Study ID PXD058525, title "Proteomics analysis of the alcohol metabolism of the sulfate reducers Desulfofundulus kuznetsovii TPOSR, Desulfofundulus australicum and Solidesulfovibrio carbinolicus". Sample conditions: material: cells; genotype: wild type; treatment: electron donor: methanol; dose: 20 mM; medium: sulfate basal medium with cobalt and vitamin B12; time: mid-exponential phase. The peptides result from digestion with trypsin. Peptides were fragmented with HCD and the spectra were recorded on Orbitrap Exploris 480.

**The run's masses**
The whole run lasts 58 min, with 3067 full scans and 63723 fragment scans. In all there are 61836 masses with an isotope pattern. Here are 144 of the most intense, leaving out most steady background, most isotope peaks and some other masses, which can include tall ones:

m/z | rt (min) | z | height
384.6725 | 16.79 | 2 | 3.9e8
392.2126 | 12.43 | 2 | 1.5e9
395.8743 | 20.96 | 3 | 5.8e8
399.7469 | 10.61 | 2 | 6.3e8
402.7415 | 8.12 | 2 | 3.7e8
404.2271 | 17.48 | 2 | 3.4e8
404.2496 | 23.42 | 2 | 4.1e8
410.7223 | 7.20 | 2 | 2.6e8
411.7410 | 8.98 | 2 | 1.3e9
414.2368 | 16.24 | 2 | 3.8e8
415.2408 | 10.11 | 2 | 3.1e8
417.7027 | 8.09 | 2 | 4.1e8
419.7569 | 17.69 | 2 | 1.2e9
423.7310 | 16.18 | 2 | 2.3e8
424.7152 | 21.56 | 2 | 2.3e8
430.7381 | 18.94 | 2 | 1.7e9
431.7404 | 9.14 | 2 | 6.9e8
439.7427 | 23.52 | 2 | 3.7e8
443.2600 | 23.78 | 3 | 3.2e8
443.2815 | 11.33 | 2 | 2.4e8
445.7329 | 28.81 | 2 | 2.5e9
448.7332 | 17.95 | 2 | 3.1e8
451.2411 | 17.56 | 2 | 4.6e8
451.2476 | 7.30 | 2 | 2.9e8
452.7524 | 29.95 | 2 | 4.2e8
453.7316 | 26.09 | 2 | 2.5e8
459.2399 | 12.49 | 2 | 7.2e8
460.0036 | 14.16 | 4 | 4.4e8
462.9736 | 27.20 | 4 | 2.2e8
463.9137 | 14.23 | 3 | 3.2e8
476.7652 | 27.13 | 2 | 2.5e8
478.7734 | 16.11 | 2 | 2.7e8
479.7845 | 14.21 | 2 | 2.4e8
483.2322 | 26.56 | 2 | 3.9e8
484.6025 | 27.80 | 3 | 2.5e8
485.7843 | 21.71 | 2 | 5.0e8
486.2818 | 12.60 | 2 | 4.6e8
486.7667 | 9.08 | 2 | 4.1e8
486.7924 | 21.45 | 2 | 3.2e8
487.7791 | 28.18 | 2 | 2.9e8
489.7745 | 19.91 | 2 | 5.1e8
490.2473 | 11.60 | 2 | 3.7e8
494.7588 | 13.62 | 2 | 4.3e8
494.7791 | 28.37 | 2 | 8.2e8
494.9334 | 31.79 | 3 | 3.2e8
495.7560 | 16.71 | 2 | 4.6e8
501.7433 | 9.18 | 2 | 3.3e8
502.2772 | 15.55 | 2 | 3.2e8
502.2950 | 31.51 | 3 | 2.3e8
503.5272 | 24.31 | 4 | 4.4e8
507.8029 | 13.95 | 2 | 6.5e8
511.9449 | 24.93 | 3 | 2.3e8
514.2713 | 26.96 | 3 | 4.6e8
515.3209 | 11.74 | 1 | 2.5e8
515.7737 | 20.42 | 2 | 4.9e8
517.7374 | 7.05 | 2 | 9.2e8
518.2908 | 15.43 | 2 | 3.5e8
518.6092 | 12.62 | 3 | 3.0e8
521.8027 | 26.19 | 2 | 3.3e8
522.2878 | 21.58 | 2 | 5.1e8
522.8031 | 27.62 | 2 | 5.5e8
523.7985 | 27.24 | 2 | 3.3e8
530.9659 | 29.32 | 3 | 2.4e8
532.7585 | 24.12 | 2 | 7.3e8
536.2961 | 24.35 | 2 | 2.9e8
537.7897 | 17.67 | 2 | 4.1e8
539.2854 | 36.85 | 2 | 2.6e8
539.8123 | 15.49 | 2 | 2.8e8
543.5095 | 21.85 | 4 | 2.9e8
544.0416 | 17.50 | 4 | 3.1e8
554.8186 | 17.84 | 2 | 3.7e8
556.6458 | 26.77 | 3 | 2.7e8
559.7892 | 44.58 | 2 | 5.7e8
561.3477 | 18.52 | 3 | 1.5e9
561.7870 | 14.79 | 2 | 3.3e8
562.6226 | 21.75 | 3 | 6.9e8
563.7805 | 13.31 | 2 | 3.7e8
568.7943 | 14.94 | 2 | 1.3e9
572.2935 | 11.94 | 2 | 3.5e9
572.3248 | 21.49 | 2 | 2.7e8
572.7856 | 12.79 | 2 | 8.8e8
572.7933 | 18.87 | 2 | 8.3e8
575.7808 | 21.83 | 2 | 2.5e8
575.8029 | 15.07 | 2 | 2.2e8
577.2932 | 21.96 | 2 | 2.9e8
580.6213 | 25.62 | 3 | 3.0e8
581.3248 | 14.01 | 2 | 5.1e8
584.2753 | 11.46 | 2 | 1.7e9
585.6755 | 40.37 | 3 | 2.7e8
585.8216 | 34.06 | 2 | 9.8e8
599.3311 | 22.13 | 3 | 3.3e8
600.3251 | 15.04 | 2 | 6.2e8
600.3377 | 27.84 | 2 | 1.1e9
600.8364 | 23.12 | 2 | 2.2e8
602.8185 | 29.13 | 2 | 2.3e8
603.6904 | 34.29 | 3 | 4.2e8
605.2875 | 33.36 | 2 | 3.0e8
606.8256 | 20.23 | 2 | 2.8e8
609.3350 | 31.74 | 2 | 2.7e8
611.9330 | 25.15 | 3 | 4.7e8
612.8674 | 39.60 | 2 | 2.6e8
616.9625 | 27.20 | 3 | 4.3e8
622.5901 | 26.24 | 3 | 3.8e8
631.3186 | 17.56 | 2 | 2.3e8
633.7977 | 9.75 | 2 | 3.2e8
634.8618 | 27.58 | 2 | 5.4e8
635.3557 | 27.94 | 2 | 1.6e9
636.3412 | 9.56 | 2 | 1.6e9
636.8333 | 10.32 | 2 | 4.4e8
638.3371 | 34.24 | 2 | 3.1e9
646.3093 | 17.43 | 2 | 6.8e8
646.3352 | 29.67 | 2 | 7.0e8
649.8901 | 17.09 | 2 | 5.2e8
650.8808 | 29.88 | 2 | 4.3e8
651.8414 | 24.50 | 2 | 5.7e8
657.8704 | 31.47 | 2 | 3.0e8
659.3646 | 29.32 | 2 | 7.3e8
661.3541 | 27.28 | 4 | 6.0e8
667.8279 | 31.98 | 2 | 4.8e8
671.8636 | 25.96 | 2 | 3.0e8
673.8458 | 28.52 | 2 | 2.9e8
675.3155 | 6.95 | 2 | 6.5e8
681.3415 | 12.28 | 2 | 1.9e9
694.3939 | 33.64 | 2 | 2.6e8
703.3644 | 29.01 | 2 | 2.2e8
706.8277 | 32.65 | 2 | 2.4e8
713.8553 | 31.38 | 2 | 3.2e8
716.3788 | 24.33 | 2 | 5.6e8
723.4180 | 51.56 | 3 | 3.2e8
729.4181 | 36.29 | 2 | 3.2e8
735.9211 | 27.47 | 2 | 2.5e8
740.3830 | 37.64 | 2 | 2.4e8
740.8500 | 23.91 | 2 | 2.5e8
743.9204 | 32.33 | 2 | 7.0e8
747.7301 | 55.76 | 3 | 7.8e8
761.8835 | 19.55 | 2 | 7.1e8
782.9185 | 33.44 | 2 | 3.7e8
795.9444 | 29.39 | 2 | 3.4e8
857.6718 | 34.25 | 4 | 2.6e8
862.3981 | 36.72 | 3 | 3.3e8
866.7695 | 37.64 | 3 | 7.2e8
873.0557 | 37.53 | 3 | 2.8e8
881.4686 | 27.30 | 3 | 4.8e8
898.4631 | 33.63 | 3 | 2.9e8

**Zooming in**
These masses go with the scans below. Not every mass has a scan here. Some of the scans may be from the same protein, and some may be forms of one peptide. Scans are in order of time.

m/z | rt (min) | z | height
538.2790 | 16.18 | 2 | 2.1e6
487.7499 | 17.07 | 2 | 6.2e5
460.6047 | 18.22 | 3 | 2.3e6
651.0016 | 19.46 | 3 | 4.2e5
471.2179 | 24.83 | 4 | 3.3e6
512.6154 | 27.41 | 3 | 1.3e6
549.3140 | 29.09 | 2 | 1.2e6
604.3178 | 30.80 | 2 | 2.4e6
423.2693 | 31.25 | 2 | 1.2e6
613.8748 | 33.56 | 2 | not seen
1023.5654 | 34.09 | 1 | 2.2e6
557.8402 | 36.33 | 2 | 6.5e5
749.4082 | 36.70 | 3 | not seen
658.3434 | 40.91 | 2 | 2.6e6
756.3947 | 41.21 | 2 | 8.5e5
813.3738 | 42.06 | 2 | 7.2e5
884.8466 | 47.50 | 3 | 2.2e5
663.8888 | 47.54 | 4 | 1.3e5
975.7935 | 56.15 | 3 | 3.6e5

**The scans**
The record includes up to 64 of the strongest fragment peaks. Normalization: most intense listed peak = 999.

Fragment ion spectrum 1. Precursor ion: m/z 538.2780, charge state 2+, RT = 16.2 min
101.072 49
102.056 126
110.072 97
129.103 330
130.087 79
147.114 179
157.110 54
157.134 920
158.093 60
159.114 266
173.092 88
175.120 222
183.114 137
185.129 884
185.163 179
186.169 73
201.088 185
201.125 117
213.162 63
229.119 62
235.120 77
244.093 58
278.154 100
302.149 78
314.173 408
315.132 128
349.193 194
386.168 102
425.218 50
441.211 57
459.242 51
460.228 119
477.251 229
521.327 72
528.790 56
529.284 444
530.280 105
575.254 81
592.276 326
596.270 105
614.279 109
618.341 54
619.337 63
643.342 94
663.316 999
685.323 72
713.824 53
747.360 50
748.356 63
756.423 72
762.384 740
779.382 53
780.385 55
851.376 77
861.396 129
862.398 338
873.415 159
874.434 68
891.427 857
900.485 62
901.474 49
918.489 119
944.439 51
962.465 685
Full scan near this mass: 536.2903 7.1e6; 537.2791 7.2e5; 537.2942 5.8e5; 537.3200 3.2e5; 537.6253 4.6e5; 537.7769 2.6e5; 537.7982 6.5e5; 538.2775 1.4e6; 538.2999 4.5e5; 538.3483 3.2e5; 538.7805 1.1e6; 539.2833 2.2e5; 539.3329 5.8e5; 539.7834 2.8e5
Putative peptide: LAEVADQAMK [99%]
Assignments: {"immonium Q": 101.072, "immonium E": 102.056, "y_1-H2O": 129.103, "y_1-NH3": 130.087, "y_1": 147.114, "a_2": 157.134, "internal AE-CO": 173.092, "b_2": 185.129, "internal AE": 201.088, "internal EV-CO": 201.125, "internal EV": 229.119, "internal DQ": 244.093, "y_2": 278.154, "b_3": 314.173, "internal ADQ": 315.132, "y_3": 349.193, "internal ADQA": 386.168, "y_4-H2O": 459.242, "y_4-NH3": 460.228, "y_4": 477.251, "y_5-NH3": 575.254, "y_5": 592.276, "y_6": 663.316, "y_7": 762.384, "b_8-H2O": 780.385, "y_8-H2O": 873.415, "y_8": 891.427, "y_9": 962.465}

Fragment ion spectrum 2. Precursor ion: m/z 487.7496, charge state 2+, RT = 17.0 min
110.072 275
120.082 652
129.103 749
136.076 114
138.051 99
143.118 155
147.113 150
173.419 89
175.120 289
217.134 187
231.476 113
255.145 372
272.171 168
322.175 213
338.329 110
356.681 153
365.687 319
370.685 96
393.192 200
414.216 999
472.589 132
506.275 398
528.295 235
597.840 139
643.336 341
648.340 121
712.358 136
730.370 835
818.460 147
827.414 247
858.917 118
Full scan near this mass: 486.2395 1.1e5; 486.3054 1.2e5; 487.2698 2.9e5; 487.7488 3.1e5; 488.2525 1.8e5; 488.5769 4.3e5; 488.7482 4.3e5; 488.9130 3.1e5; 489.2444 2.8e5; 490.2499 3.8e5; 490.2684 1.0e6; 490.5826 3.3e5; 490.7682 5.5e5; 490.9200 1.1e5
Putative peptide: FPSHLMSR [98%]
Assignments: {"immonium H": 110.072, "immonium F": 120.082, "y_1": 175.120, "a_2": 217.134, "y_5^2": 322.175, "y_6-H2O^2": 356.681, "y_6^2": 365.687, "y_3": 393.192, "y_7^2": 414.216, "y_4": 506.275, "y_5": 643.336, "y_6-H2O": 712.358, "y_6": 730.370, "y_7": 827.414}

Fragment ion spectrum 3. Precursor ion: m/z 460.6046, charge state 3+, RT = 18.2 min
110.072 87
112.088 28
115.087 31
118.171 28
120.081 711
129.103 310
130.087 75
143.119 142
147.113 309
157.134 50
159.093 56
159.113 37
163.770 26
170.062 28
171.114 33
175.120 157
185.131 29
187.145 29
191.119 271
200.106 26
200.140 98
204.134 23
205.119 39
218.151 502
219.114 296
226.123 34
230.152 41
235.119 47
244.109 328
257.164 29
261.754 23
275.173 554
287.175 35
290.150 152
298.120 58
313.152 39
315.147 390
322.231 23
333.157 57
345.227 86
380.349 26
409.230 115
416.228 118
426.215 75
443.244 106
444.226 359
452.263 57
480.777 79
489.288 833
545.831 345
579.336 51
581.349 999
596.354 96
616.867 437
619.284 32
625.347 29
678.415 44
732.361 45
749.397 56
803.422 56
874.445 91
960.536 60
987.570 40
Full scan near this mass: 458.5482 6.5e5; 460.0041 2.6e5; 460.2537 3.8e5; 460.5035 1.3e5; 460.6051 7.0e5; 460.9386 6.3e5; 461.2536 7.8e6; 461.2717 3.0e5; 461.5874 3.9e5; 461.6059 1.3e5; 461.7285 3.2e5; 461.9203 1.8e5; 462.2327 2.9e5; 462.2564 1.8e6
Putative peptide: FAALGPARPQPVR [99%]
Assignments: {"immonium R-NH3": 112.088, "immonium F": 120.081, "internal LG-CO": 143.119, "internal AL-CO": 157.134, "internal LG": 171.114, "y_1": 175.120, "internal AL": 185.131, "a_2": 191.119, "b_2": 219.114, "y_2-NH3": 257.164, "b_3": 290.150, "y_8-NH3^2": 452.263, "y_9-NH3^2": 480.777, "y_9^2": 489.288, "y_10^2": 545.831, "y_11^2": 581.349, "y_5": 596.354, "y_12^2": 616.867, "y_9-NH3": 960.536}

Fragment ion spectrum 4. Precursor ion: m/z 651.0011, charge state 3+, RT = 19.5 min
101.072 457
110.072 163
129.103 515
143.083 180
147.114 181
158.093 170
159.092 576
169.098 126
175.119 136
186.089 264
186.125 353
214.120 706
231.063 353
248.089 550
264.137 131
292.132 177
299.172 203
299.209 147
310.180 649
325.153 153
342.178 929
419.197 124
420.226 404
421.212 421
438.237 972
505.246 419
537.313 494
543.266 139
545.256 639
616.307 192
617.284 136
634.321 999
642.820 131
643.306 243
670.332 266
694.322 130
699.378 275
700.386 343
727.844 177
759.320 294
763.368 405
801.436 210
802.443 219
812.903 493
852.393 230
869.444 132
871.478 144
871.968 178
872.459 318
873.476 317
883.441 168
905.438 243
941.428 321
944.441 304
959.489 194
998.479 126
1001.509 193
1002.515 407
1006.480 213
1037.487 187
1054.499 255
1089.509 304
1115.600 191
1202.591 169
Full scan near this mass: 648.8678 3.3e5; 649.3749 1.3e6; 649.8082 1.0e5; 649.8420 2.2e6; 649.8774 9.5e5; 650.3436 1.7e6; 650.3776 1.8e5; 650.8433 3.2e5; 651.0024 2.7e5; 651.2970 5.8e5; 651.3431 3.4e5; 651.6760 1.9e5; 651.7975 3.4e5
Putative peptide: AAAIVADHGSVTGHMASLSR [90%]
Assignments: {"immonium H": 110.072, "b_2": 143.083, "y_1-NH3": 158.093, "y_1": 175.119, "a_3": 186.125, "b_3": 214.120, "y_8-NH3^2": 421.212, "y_13^2": 670.332, "y_14^2": 727.844, "y_15^2": 763.368, "y_16^2": 812.903, "y_17^2": 869.444, "y_9": 959.489, "y_12": 1202.591}

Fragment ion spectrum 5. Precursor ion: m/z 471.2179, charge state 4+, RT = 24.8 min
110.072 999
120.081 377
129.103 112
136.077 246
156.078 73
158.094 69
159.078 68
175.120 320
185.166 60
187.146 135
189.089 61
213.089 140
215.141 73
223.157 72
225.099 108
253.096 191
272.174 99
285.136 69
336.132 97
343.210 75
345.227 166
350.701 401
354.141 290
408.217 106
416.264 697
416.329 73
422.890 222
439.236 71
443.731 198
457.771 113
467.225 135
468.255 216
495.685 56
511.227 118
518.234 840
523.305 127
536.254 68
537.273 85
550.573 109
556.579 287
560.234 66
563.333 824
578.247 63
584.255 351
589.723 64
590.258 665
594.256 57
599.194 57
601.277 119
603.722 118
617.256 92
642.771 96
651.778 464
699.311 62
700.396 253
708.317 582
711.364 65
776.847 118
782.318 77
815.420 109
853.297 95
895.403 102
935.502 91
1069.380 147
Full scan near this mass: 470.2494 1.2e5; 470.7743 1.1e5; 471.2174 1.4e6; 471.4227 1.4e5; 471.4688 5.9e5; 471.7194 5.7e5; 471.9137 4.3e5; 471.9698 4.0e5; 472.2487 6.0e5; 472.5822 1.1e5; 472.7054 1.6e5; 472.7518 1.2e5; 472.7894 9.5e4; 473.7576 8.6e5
Putative peptide: no peptide assigned

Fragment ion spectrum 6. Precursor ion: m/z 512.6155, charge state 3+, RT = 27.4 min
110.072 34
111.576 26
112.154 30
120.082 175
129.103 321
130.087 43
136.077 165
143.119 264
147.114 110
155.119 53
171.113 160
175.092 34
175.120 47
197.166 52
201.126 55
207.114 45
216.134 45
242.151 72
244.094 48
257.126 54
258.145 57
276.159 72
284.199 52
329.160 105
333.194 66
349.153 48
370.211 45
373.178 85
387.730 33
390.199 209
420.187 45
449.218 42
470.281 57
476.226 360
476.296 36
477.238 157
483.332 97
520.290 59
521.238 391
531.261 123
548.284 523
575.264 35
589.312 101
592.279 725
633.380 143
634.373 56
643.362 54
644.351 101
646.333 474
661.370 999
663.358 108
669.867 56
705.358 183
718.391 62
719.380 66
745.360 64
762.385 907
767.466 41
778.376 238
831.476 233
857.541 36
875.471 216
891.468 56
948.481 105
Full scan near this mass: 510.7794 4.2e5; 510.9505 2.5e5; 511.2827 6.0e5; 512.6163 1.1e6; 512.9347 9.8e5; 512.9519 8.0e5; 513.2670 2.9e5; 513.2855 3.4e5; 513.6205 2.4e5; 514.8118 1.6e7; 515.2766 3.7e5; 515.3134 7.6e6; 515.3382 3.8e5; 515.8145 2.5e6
Putative peptide: KYNAAIIGLAMNEK [99%]
Assignments: {"y_1-H2O": 129.103, "y_1-NH3": 130.087, "immonium Y": 136.077, "internal IG-CO": 143.119, "y_1": 147.114, "internal IG": 171.113, "internal GLA": 242.151, "internal NE": 244.094, "internal NAA": 257.126, "y_2-H2O": 258.145, "y_2": 276.159, "internal IIG": 284.199, "internal YNA": 349.153, "internal NAAI": 370.211, "y_3-NH3": 373.178, "b_7^2": 387.730, "y_3": 390.199, "internal YNAA": 420.187, "a_5": 520.290, "y_4": 521.238, "b_5-NH3": 531.261, "b_5": 548.284, "y_5": 592.279, "b_6-H2O": 643.362, "b_6-NH3": 644.351, "b_6": 661.370, "y_6": 705.358, "y_7-NH3": 745.360, "y_7": 762.385, "b_8": 831.476, "y_8": 875.471}

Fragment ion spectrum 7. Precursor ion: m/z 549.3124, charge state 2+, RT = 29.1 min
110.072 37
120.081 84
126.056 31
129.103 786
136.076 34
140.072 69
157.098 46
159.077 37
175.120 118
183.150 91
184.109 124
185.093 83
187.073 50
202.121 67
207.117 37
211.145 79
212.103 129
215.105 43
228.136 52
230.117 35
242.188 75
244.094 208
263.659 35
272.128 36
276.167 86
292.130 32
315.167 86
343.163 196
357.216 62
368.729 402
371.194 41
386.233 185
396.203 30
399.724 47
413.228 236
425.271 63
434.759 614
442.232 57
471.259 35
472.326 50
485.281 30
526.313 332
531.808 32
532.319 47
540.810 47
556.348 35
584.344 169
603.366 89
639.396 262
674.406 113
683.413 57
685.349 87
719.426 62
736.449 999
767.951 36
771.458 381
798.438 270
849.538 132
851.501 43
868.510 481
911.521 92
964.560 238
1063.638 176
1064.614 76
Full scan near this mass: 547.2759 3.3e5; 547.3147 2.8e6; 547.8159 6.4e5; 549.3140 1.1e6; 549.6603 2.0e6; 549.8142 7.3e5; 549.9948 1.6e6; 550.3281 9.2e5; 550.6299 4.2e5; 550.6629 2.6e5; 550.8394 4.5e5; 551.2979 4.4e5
Putative peptide: QTPPAMALLR [99%]
Assignments: {"y_1": 175.120, "a_2": 202.121, "b_2-H2O": 212.103, "b_2": 230.117, "y_7^2": 386.233, "y_8^2": 434.759, "y_4": 472.326, "y_9^2": 485.281, "y_5": 603.366, "y_6": 674.406, "y_7": 771.458, "y_8": 868.510}
Likely co-fragmented peptide: LKDAGVVDLPLLHTR/3 at m/z 549.66, with b_2 242.188, y_2 276.167, b_3 357.216, y_3 413.228, y_4 526.313, b_6 584.344, y_5 639.396, b_7 683.413, y_6 736.449, b_8 798.438, y_7 849.538, b_9 911.521, y_8 964.560

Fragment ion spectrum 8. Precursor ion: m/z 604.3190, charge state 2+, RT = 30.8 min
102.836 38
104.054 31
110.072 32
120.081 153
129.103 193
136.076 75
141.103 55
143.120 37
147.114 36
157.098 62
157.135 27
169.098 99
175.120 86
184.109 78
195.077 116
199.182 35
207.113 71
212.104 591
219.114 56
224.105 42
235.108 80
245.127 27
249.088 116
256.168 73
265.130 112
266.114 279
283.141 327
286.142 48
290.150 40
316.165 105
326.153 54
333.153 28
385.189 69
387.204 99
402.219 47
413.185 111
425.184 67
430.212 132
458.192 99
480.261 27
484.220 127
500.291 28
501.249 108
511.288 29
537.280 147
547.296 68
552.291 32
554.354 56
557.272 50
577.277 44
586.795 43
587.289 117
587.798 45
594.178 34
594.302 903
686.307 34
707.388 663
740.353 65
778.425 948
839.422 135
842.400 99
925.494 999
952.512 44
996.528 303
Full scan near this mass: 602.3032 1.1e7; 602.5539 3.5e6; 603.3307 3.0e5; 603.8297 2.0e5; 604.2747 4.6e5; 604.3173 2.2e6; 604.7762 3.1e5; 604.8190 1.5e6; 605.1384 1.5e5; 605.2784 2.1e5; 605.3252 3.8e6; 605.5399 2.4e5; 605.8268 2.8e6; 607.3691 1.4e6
Putative peptide: NPAFAIGGFASR [99%]
Assignments: {"immonium F": 120.081, "internal PA-CO": 141.103, "internal PA": 169.098, "y_1": 175.120, "a_2": 184.109, "b_2-NH3": 195.077, "b_2": 212.104, "internal AF": 219.114, "y_2-NH3": 245.127, "b_3-H2O": 265.130, "b_3-NH3": 266.114, "b_3": 283.141, "internal AFA": 290.150, "y_3-NH3": 316.165, "internal PAFA": 387.204, "b_4-NH3": 413.185, "b_4": 430.212, "y_4": 480.261, "b_5-NH3": 484.220, "internal PAFAI": 500.291, "b_5": 501.249, "y_5": 537.280, "y_11^2": 547.296, "y_6-NH3": 577.277, "y_6": 594.302, "y_7": 707.388, "y_8": 778.425, "y_9": 925.494, "y_10": 996.528}

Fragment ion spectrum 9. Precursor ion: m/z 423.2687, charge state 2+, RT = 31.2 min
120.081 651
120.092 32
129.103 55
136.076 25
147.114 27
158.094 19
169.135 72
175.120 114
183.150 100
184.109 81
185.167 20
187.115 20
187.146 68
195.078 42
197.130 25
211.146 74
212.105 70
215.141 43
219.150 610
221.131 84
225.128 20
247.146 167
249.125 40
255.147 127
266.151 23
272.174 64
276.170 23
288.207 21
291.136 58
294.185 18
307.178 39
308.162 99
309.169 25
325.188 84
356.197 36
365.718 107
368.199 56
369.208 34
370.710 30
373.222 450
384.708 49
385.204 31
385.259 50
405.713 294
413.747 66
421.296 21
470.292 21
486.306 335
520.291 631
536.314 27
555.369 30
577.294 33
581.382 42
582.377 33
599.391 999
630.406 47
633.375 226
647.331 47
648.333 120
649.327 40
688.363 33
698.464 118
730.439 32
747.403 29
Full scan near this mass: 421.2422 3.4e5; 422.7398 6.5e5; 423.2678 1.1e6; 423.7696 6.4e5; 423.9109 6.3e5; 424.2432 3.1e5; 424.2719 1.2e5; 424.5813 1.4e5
Putative peptide: FVLTIPR [99%]
Assignments: {"immonium F": 120.081, "y_1-NH3": 158.094, "y_1": 175.120, "internal IP-CO": 183.150, "internal LT-CO": 187.146, "internal LT-H2O": 197.130, "internal IP": 211.146, "internal LT": 215.141, "a_2": 219.150, "b_2": 247.146, "y_2-NH3": 255.147, "y_2": 272.174, "y_3": 385.259, "y_4": 486.306, "y_5-H2O": 581.382, "y_5": 599.391, "y_6": 698.464}

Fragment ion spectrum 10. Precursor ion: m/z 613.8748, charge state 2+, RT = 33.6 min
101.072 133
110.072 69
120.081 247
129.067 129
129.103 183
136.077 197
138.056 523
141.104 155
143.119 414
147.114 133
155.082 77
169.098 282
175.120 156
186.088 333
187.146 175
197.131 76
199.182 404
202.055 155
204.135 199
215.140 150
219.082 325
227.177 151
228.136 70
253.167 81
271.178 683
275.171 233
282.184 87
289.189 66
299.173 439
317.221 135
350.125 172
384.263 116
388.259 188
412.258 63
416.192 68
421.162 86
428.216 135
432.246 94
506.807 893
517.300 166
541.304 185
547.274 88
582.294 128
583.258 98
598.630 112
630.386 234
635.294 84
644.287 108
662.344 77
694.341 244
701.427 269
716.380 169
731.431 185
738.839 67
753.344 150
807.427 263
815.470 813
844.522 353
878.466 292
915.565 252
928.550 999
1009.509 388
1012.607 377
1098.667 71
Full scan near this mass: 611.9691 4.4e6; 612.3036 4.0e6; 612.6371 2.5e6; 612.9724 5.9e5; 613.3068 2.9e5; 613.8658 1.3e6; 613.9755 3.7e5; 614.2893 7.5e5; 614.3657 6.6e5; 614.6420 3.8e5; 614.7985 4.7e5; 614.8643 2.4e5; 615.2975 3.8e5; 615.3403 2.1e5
Putative peptide: ITPALTDLIAAK [99%]
Assignments: {"y_1-H2O": 129.103, "y_1": 147.114, "a_2": 187.146, "b_2-H2O": 197.131, "b_2": 215.140, "y_3-H2O": 271.178, "internal PAL": 282.184, "y_3": 289.189, "y_4-H2O": 384.263, "y_10^2": 506.807, "y_6": 630.386, "y_7": 731.431, "y_8": 844.522, "y_9": 915.565, "y_10": 1012.607}

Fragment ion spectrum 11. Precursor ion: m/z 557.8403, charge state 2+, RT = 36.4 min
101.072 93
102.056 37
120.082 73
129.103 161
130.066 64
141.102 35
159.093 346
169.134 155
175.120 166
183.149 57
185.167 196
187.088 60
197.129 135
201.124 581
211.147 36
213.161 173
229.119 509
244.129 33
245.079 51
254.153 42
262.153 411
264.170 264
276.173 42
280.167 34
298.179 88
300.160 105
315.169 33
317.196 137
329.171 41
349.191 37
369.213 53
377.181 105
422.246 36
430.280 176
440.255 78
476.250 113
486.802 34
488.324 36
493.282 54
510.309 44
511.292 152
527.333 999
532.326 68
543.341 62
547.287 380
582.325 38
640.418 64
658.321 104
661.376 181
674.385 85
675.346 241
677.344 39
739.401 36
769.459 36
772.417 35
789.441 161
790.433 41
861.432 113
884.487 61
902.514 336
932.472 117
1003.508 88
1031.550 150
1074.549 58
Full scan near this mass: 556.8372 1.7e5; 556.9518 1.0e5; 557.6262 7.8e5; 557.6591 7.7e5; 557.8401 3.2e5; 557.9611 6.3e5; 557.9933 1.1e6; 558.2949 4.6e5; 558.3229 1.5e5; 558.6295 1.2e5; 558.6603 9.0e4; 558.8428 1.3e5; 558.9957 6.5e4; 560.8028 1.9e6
Putative peptide: VILQELMLR [85%]
Assignments: {"immonium Q": 101.072, "immonium E": 102.056, "y_1": 175.120, "a_2": 185.167, "b_2": 213.161, "y_4": 532.326, "y_5": 661.376, "y_6-NH3": 772.417, "y_6": 789.441, "y_7": 902.514}
Likely co-fragmented peptide: DLAPVTAAAWQAVDSR/3 at m/z 557.63, with b_2 229.119, y_2 262.153, b_3 300.160, y_3 377.181, y_4 476.250, y_5 547.287, y_6 675.346, b_8 739.401, y_7 861.432, y_9 1003.508

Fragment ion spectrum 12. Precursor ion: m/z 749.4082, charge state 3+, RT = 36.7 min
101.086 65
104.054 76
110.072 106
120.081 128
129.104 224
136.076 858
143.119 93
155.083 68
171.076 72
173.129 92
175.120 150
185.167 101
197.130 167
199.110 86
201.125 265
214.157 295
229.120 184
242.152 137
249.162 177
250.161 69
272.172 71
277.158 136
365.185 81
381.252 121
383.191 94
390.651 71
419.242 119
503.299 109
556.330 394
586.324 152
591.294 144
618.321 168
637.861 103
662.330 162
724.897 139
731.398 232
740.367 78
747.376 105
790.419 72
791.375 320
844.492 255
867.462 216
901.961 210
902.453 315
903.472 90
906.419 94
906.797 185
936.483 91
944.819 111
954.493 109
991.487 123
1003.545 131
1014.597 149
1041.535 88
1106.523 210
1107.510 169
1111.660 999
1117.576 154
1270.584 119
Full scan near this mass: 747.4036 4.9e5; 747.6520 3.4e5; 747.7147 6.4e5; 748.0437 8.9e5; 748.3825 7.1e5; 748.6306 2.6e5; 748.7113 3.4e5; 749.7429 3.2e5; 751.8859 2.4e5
Putative peptide: QLASLGIDSSYPGIILDEAKR [99%]
Assignments: {"immonium Y": 136.076, "internal PG": 155.083, "internal SL-CO": 173.129, "y_1": 175.120, "internal SL": 201.125, "a_2": 214.157, "b_2": 242.152, "internal PGII": 381.252, "b_4-NH3": 383.191, "y_4": 503.299, "y_10^2": 556.330, "y_5": 618.321, "y_11^2": 637.861, "y_13^2": 724.897, "y_6": 731.398, "y_7": 844.492, "y_16^2": 867.462, "b_10-H2O": 954.493, "y_9": 1014.597, "y_10": 1111.660, "b_11-H2O": 1117.576}
Likely co-fragmented peptide: DLYDSIEAGDFPR/2 at m/z 749.35, with b_2 229.120, y_2 272.172, y_3 419.242, y_5 591.294, y_6 662.330, y_7 791.375, y_9 991.487, y_10 1106.523

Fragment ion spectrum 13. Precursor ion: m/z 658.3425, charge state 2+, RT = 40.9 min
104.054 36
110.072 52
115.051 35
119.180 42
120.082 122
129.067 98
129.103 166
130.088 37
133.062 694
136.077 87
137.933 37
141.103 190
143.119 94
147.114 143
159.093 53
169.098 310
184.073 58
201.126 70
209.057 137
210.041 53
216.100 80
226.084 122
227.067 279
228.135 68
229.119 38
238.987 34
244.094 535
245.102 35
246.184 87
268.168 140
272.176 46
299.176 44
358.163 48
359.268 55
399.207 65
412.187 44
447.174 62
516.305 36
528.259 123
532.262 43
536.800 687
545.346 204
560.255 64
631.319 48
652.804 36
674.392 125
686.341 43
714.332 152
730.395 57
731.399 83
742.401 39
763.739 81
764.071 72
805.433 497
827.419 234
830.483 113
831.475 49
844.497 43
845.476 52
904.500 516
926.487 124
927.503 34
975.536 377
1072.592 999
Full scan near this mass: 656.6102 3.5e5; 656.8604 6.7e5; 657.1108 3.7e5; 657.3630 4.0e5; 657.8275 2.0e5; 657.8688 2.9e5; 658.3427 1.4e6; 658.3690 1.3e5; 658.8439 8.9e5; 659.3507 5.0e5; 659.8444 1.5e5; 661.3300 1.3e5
Putative peptide: DQPAVMEWLVK [99%]
Assignments: {"immonium M": 104.054, "y_1-H2O": 129.103, "y_1-NH3": 130.088, "internal PA-CO": 141.103, "y_1": 147.114, "immonium W": 159.093, "internal PA": 169.098, "a_2": 216.100, "b_2-H2O": 226.084, "b_2-NH3": 227.067, "b_2": 244.094, "y_2": 246.184, "internal PAV": 268.168, "y_3": 359.268, "internal PAVM": 399.207, "b_4": 412.187, "internal MEW": 447.174, "y_9^2": 536.800, "y_4": 545.346, "internal MEWL": 560.255, "y_5": 674.392, "internal PAVMEW": 714.332, "y_6": 805.433, "y_7": 904.500, "y_8": 975.536, "y_9": 1072.592}

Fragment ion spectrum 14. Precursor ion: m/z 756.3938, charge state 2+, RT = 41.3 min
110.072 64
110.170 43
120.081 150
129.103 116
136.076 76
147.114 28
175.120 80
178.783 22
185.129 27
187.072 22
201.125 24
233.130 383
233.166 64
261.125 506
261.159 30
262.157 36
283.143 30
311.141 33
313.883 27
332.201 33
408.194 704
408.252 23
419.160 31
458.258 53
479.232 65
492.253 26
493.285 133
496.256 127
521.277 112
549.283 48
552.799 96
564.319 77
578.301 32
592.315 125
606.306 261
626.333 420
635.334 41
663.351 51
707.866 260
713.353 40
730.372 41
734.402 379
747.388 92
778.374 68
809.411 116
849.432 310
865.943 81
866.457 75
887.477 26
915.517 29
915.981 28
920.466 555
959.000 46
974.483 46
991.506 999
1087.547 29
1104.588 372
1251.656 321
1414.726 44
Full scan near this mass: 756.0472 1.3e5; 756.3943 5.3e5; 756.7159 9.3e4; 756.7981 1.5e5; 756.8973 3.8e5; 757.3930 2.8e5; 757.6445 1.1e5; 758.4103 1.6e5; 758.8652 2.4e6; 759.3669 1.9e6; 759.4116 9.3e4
Putative peptide: not identified

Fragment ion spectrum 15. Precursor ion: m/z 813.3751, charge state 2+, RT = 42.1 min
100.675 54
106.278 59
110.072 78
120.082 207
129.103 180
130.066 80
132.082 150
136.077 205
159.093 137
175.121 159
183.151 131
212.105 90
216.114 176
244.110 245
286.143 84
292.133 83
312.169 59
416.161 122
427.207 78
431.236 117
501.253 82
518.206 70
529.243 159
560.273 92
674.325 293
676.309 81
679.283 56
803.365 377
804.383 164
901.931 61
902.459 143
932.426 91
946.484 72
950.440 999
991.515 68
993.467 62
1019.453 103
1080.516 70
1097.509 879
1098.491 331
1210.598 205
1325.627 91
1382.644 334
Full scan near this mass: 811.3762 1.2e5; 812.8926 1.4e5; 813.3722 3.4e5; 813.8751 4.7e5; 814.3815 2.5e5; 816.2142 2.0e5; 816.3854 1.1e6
Putative peptide: GWGDLFFENEANAR [99%]
Assignments: {"immonium F": 120.082, "immonium W": 159.093, "y_1": 175.121, "a_2": 216.114, "b_2": 244.110, "internal GDL": 286.143, "b_4": 416.161, "y_4": 431.236, "a_5": 501.253, "b_5": 529.243, "y_5": 560.273, "y_6": 674.325, "b_6": 676.309, "y_7": 803.365, "prec-H2O^2": 804.383, "y_8-H2O": 932.426, "y_8": 950.440, "y_9": 1097.509, "y_10": 1210.598, "y_11": 1325.627, "y_12": 1382.644}

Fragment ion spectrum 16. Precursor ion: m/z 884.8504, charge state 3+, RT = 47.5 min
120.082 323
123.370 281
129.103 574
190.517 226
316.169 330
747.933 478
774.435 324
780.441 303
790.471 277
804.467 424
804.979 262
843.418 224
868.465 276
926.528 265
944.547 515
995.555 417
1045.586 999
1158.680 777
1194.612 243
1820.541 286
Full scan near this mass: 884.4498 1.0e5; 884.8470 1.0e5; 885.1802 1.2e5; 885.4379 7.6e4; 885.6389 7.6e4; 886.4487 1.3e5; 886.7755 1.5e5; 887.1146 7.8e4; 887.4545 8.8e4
Putative peptide: VRPQDIASKPFAALLTGLVLSEQAK [90%]
Assignments: {"immonium F": 120.082, "y_1-H2O": 129.103, "internal PFA": 316.169, "b_14^2": 747.933, "y_7": 774.435, "b_7": 780.441, "b_15^2": 804.467, "y_9-H2O": 926.528, "y_9": 944.547, "b_9": 995.555, "y_10": 1045.586, "y_11": 1158.680}

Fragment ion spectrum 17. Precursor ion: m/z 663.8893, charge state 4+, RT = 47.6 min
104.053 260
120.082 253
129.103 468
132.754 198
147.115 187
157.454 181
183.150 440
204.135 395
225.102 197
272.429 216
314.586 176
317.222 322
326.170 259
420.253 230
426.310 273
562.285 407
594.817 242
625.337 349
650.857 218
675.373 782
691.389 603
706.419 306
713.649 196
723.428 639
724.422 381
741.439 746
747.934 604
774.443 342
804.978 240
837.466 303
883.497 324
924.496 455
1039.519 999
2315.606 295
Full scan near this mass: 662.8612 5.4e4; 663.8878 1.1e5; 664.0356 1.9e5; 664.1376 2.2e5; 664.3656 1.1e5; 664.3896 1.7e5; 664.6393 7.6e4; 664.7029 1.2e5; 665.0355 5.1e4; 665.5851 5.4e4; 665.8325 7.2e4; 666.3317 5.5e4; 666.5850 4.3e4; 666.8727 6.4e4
Putative peptide: VRPQDIASKPFAALLTGLVLSEQAK [90%]
Assignments: {"immonium F": 120.082, "y_1-H2O": 129.103, "y_1": 147.115, "y_5": 562.285, "y_6": 675.373, "b_13^2": 691.389, "b_14^2": 747.934, "y_7": 774.443, "b_17^2": 883.497}

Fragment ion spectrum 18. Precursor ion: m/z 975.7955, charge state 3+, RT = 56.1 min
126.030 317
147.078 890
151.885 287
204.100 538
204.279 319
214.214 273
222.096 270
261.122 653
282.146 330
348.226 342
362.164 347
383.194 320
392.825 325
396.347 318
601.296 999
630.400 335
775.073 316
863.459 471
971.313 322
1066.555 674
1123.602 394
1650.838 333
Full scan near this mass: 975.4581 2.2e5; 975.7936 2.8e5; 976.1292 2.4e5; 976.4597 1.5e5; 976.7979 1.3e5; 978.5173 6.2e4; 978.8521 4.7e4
Putative peptide: DLFTAGQFEQAMDEAFGPPSALPAATGGQ selected as M+1 [60%]
Assignments: {"y_1": 147.078, "y_2": 204.100, "y_3": 261.122, "internal PPS": 282.146, "y_4": 362.164, "y_7": 601.296, "y_12": 1066.555, "y_13": 1123.602}

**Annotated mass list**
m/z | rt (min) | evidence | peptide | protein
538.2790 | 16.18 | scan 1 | LAEVADQAMK | histidine kinase (A0A4P6HLE4)
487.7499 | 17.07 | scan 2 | FPSHLMSR | histidine kinase (A0A4P6HLE4)
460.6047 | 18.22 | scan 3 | FAALGPARPQPVR | histidine kinase (A0A4P6HLE4)
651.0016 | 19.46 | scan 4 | AAAIVADHGSVTGHMASLSR | Phosphoenolpyruvate synthase (A0A4P6HN35)
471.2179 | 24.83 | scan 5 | unknown | -
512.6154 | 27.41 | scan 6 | KYNAAIIGLAMNEK | Methyltetrahydrofolate--corrinoid iron-sulfur protein Co-methyltransferase (A0A1M5BU60)
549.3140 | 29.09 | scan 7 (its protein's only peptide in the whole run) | QTPPAMALLR | Thioredoxin domain-containing protein (A0A4P6HPN5) (rests on one peptide)
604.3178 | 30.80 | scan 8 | NPAFAIGGFASR | histidine kinase (A0A4P6HLE4)
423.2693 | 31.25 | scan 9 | FVLTIPR | histidine kinase (A0A4P6HLE4)
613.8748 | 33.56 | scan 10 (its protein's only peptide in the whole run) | ITPALTDLIAAK | YjbQ family protein (A0A4P6HMM4) (rests on one peptide)
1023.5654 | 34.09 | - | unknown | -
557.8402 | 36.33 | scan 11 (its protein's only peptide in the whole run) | VILQELMLR | Uncharacterized protein (A0A4P6HRV3) (rests on one peptide)
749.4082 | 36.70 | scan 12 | QLASLGIDSSYPGIILDEAKR | histidine kinase (A0A4P6HLE4)
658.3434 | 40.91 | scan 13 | DQPAVMEWLVK | Methyltetrahydrofolate--corrinoid iron-sulfur protein Co-methyltransferase (A0A1M5BU60)
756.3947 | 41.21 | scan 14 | unknown | -
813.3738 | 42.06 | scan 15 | GWGDLFFENEANAR | histidine kinase (A0A4P6HLE4)
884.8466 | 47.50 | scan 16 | VRPQDIASKPFAALLTGLVLSEQAK | Phosphoenolpyruvate synthase (A0A4P6HN35)
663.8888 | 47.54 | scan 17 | VRPQDIASKPFAALLTGLVLSEQAK | Phosphoenolpyruvate synthase (A0A4P6HN35)
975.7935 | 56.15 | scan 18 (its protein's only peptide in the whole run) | DLFTAGQFEQAMDEAFGPPSALPAATGGQ selected as M+1 (uncertain) | Thioredoxin domain-containing protein (A0A4P6HPN5), if the peptide is right (rests on one peptide)

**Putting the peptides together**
- Scans 1, 2, 3, 8, 9, 12 and 15: 7 peptides of histidine kinase (C3Y92_11470, A0A4P6HLE4, Solidesulfovibrio carbinolicus). These scans cover residues 51-64, 160-171, 175-195, 206-228 and 353-367 of its 378 residues.
- Scans 4, 16 and 17: 2 peptides of Phosphoenolpyruvate synthase (C3Y92_04490, A0A4P6HN35, Solidesulfovibrio carbinolicus). These scans cover residues 508-527 and 674-698 of its 872 residues.
- Scans 6 and 13: 2 peptides of Methyltetrahydrofolate--corrinoid iron-sulfur protein Co-methyltransferase (SAMN02745218_02305, A0A1M5BU60, Desulfofundulus australicus). These scans cover residues 54-64 and 116-129 of its 264 residues.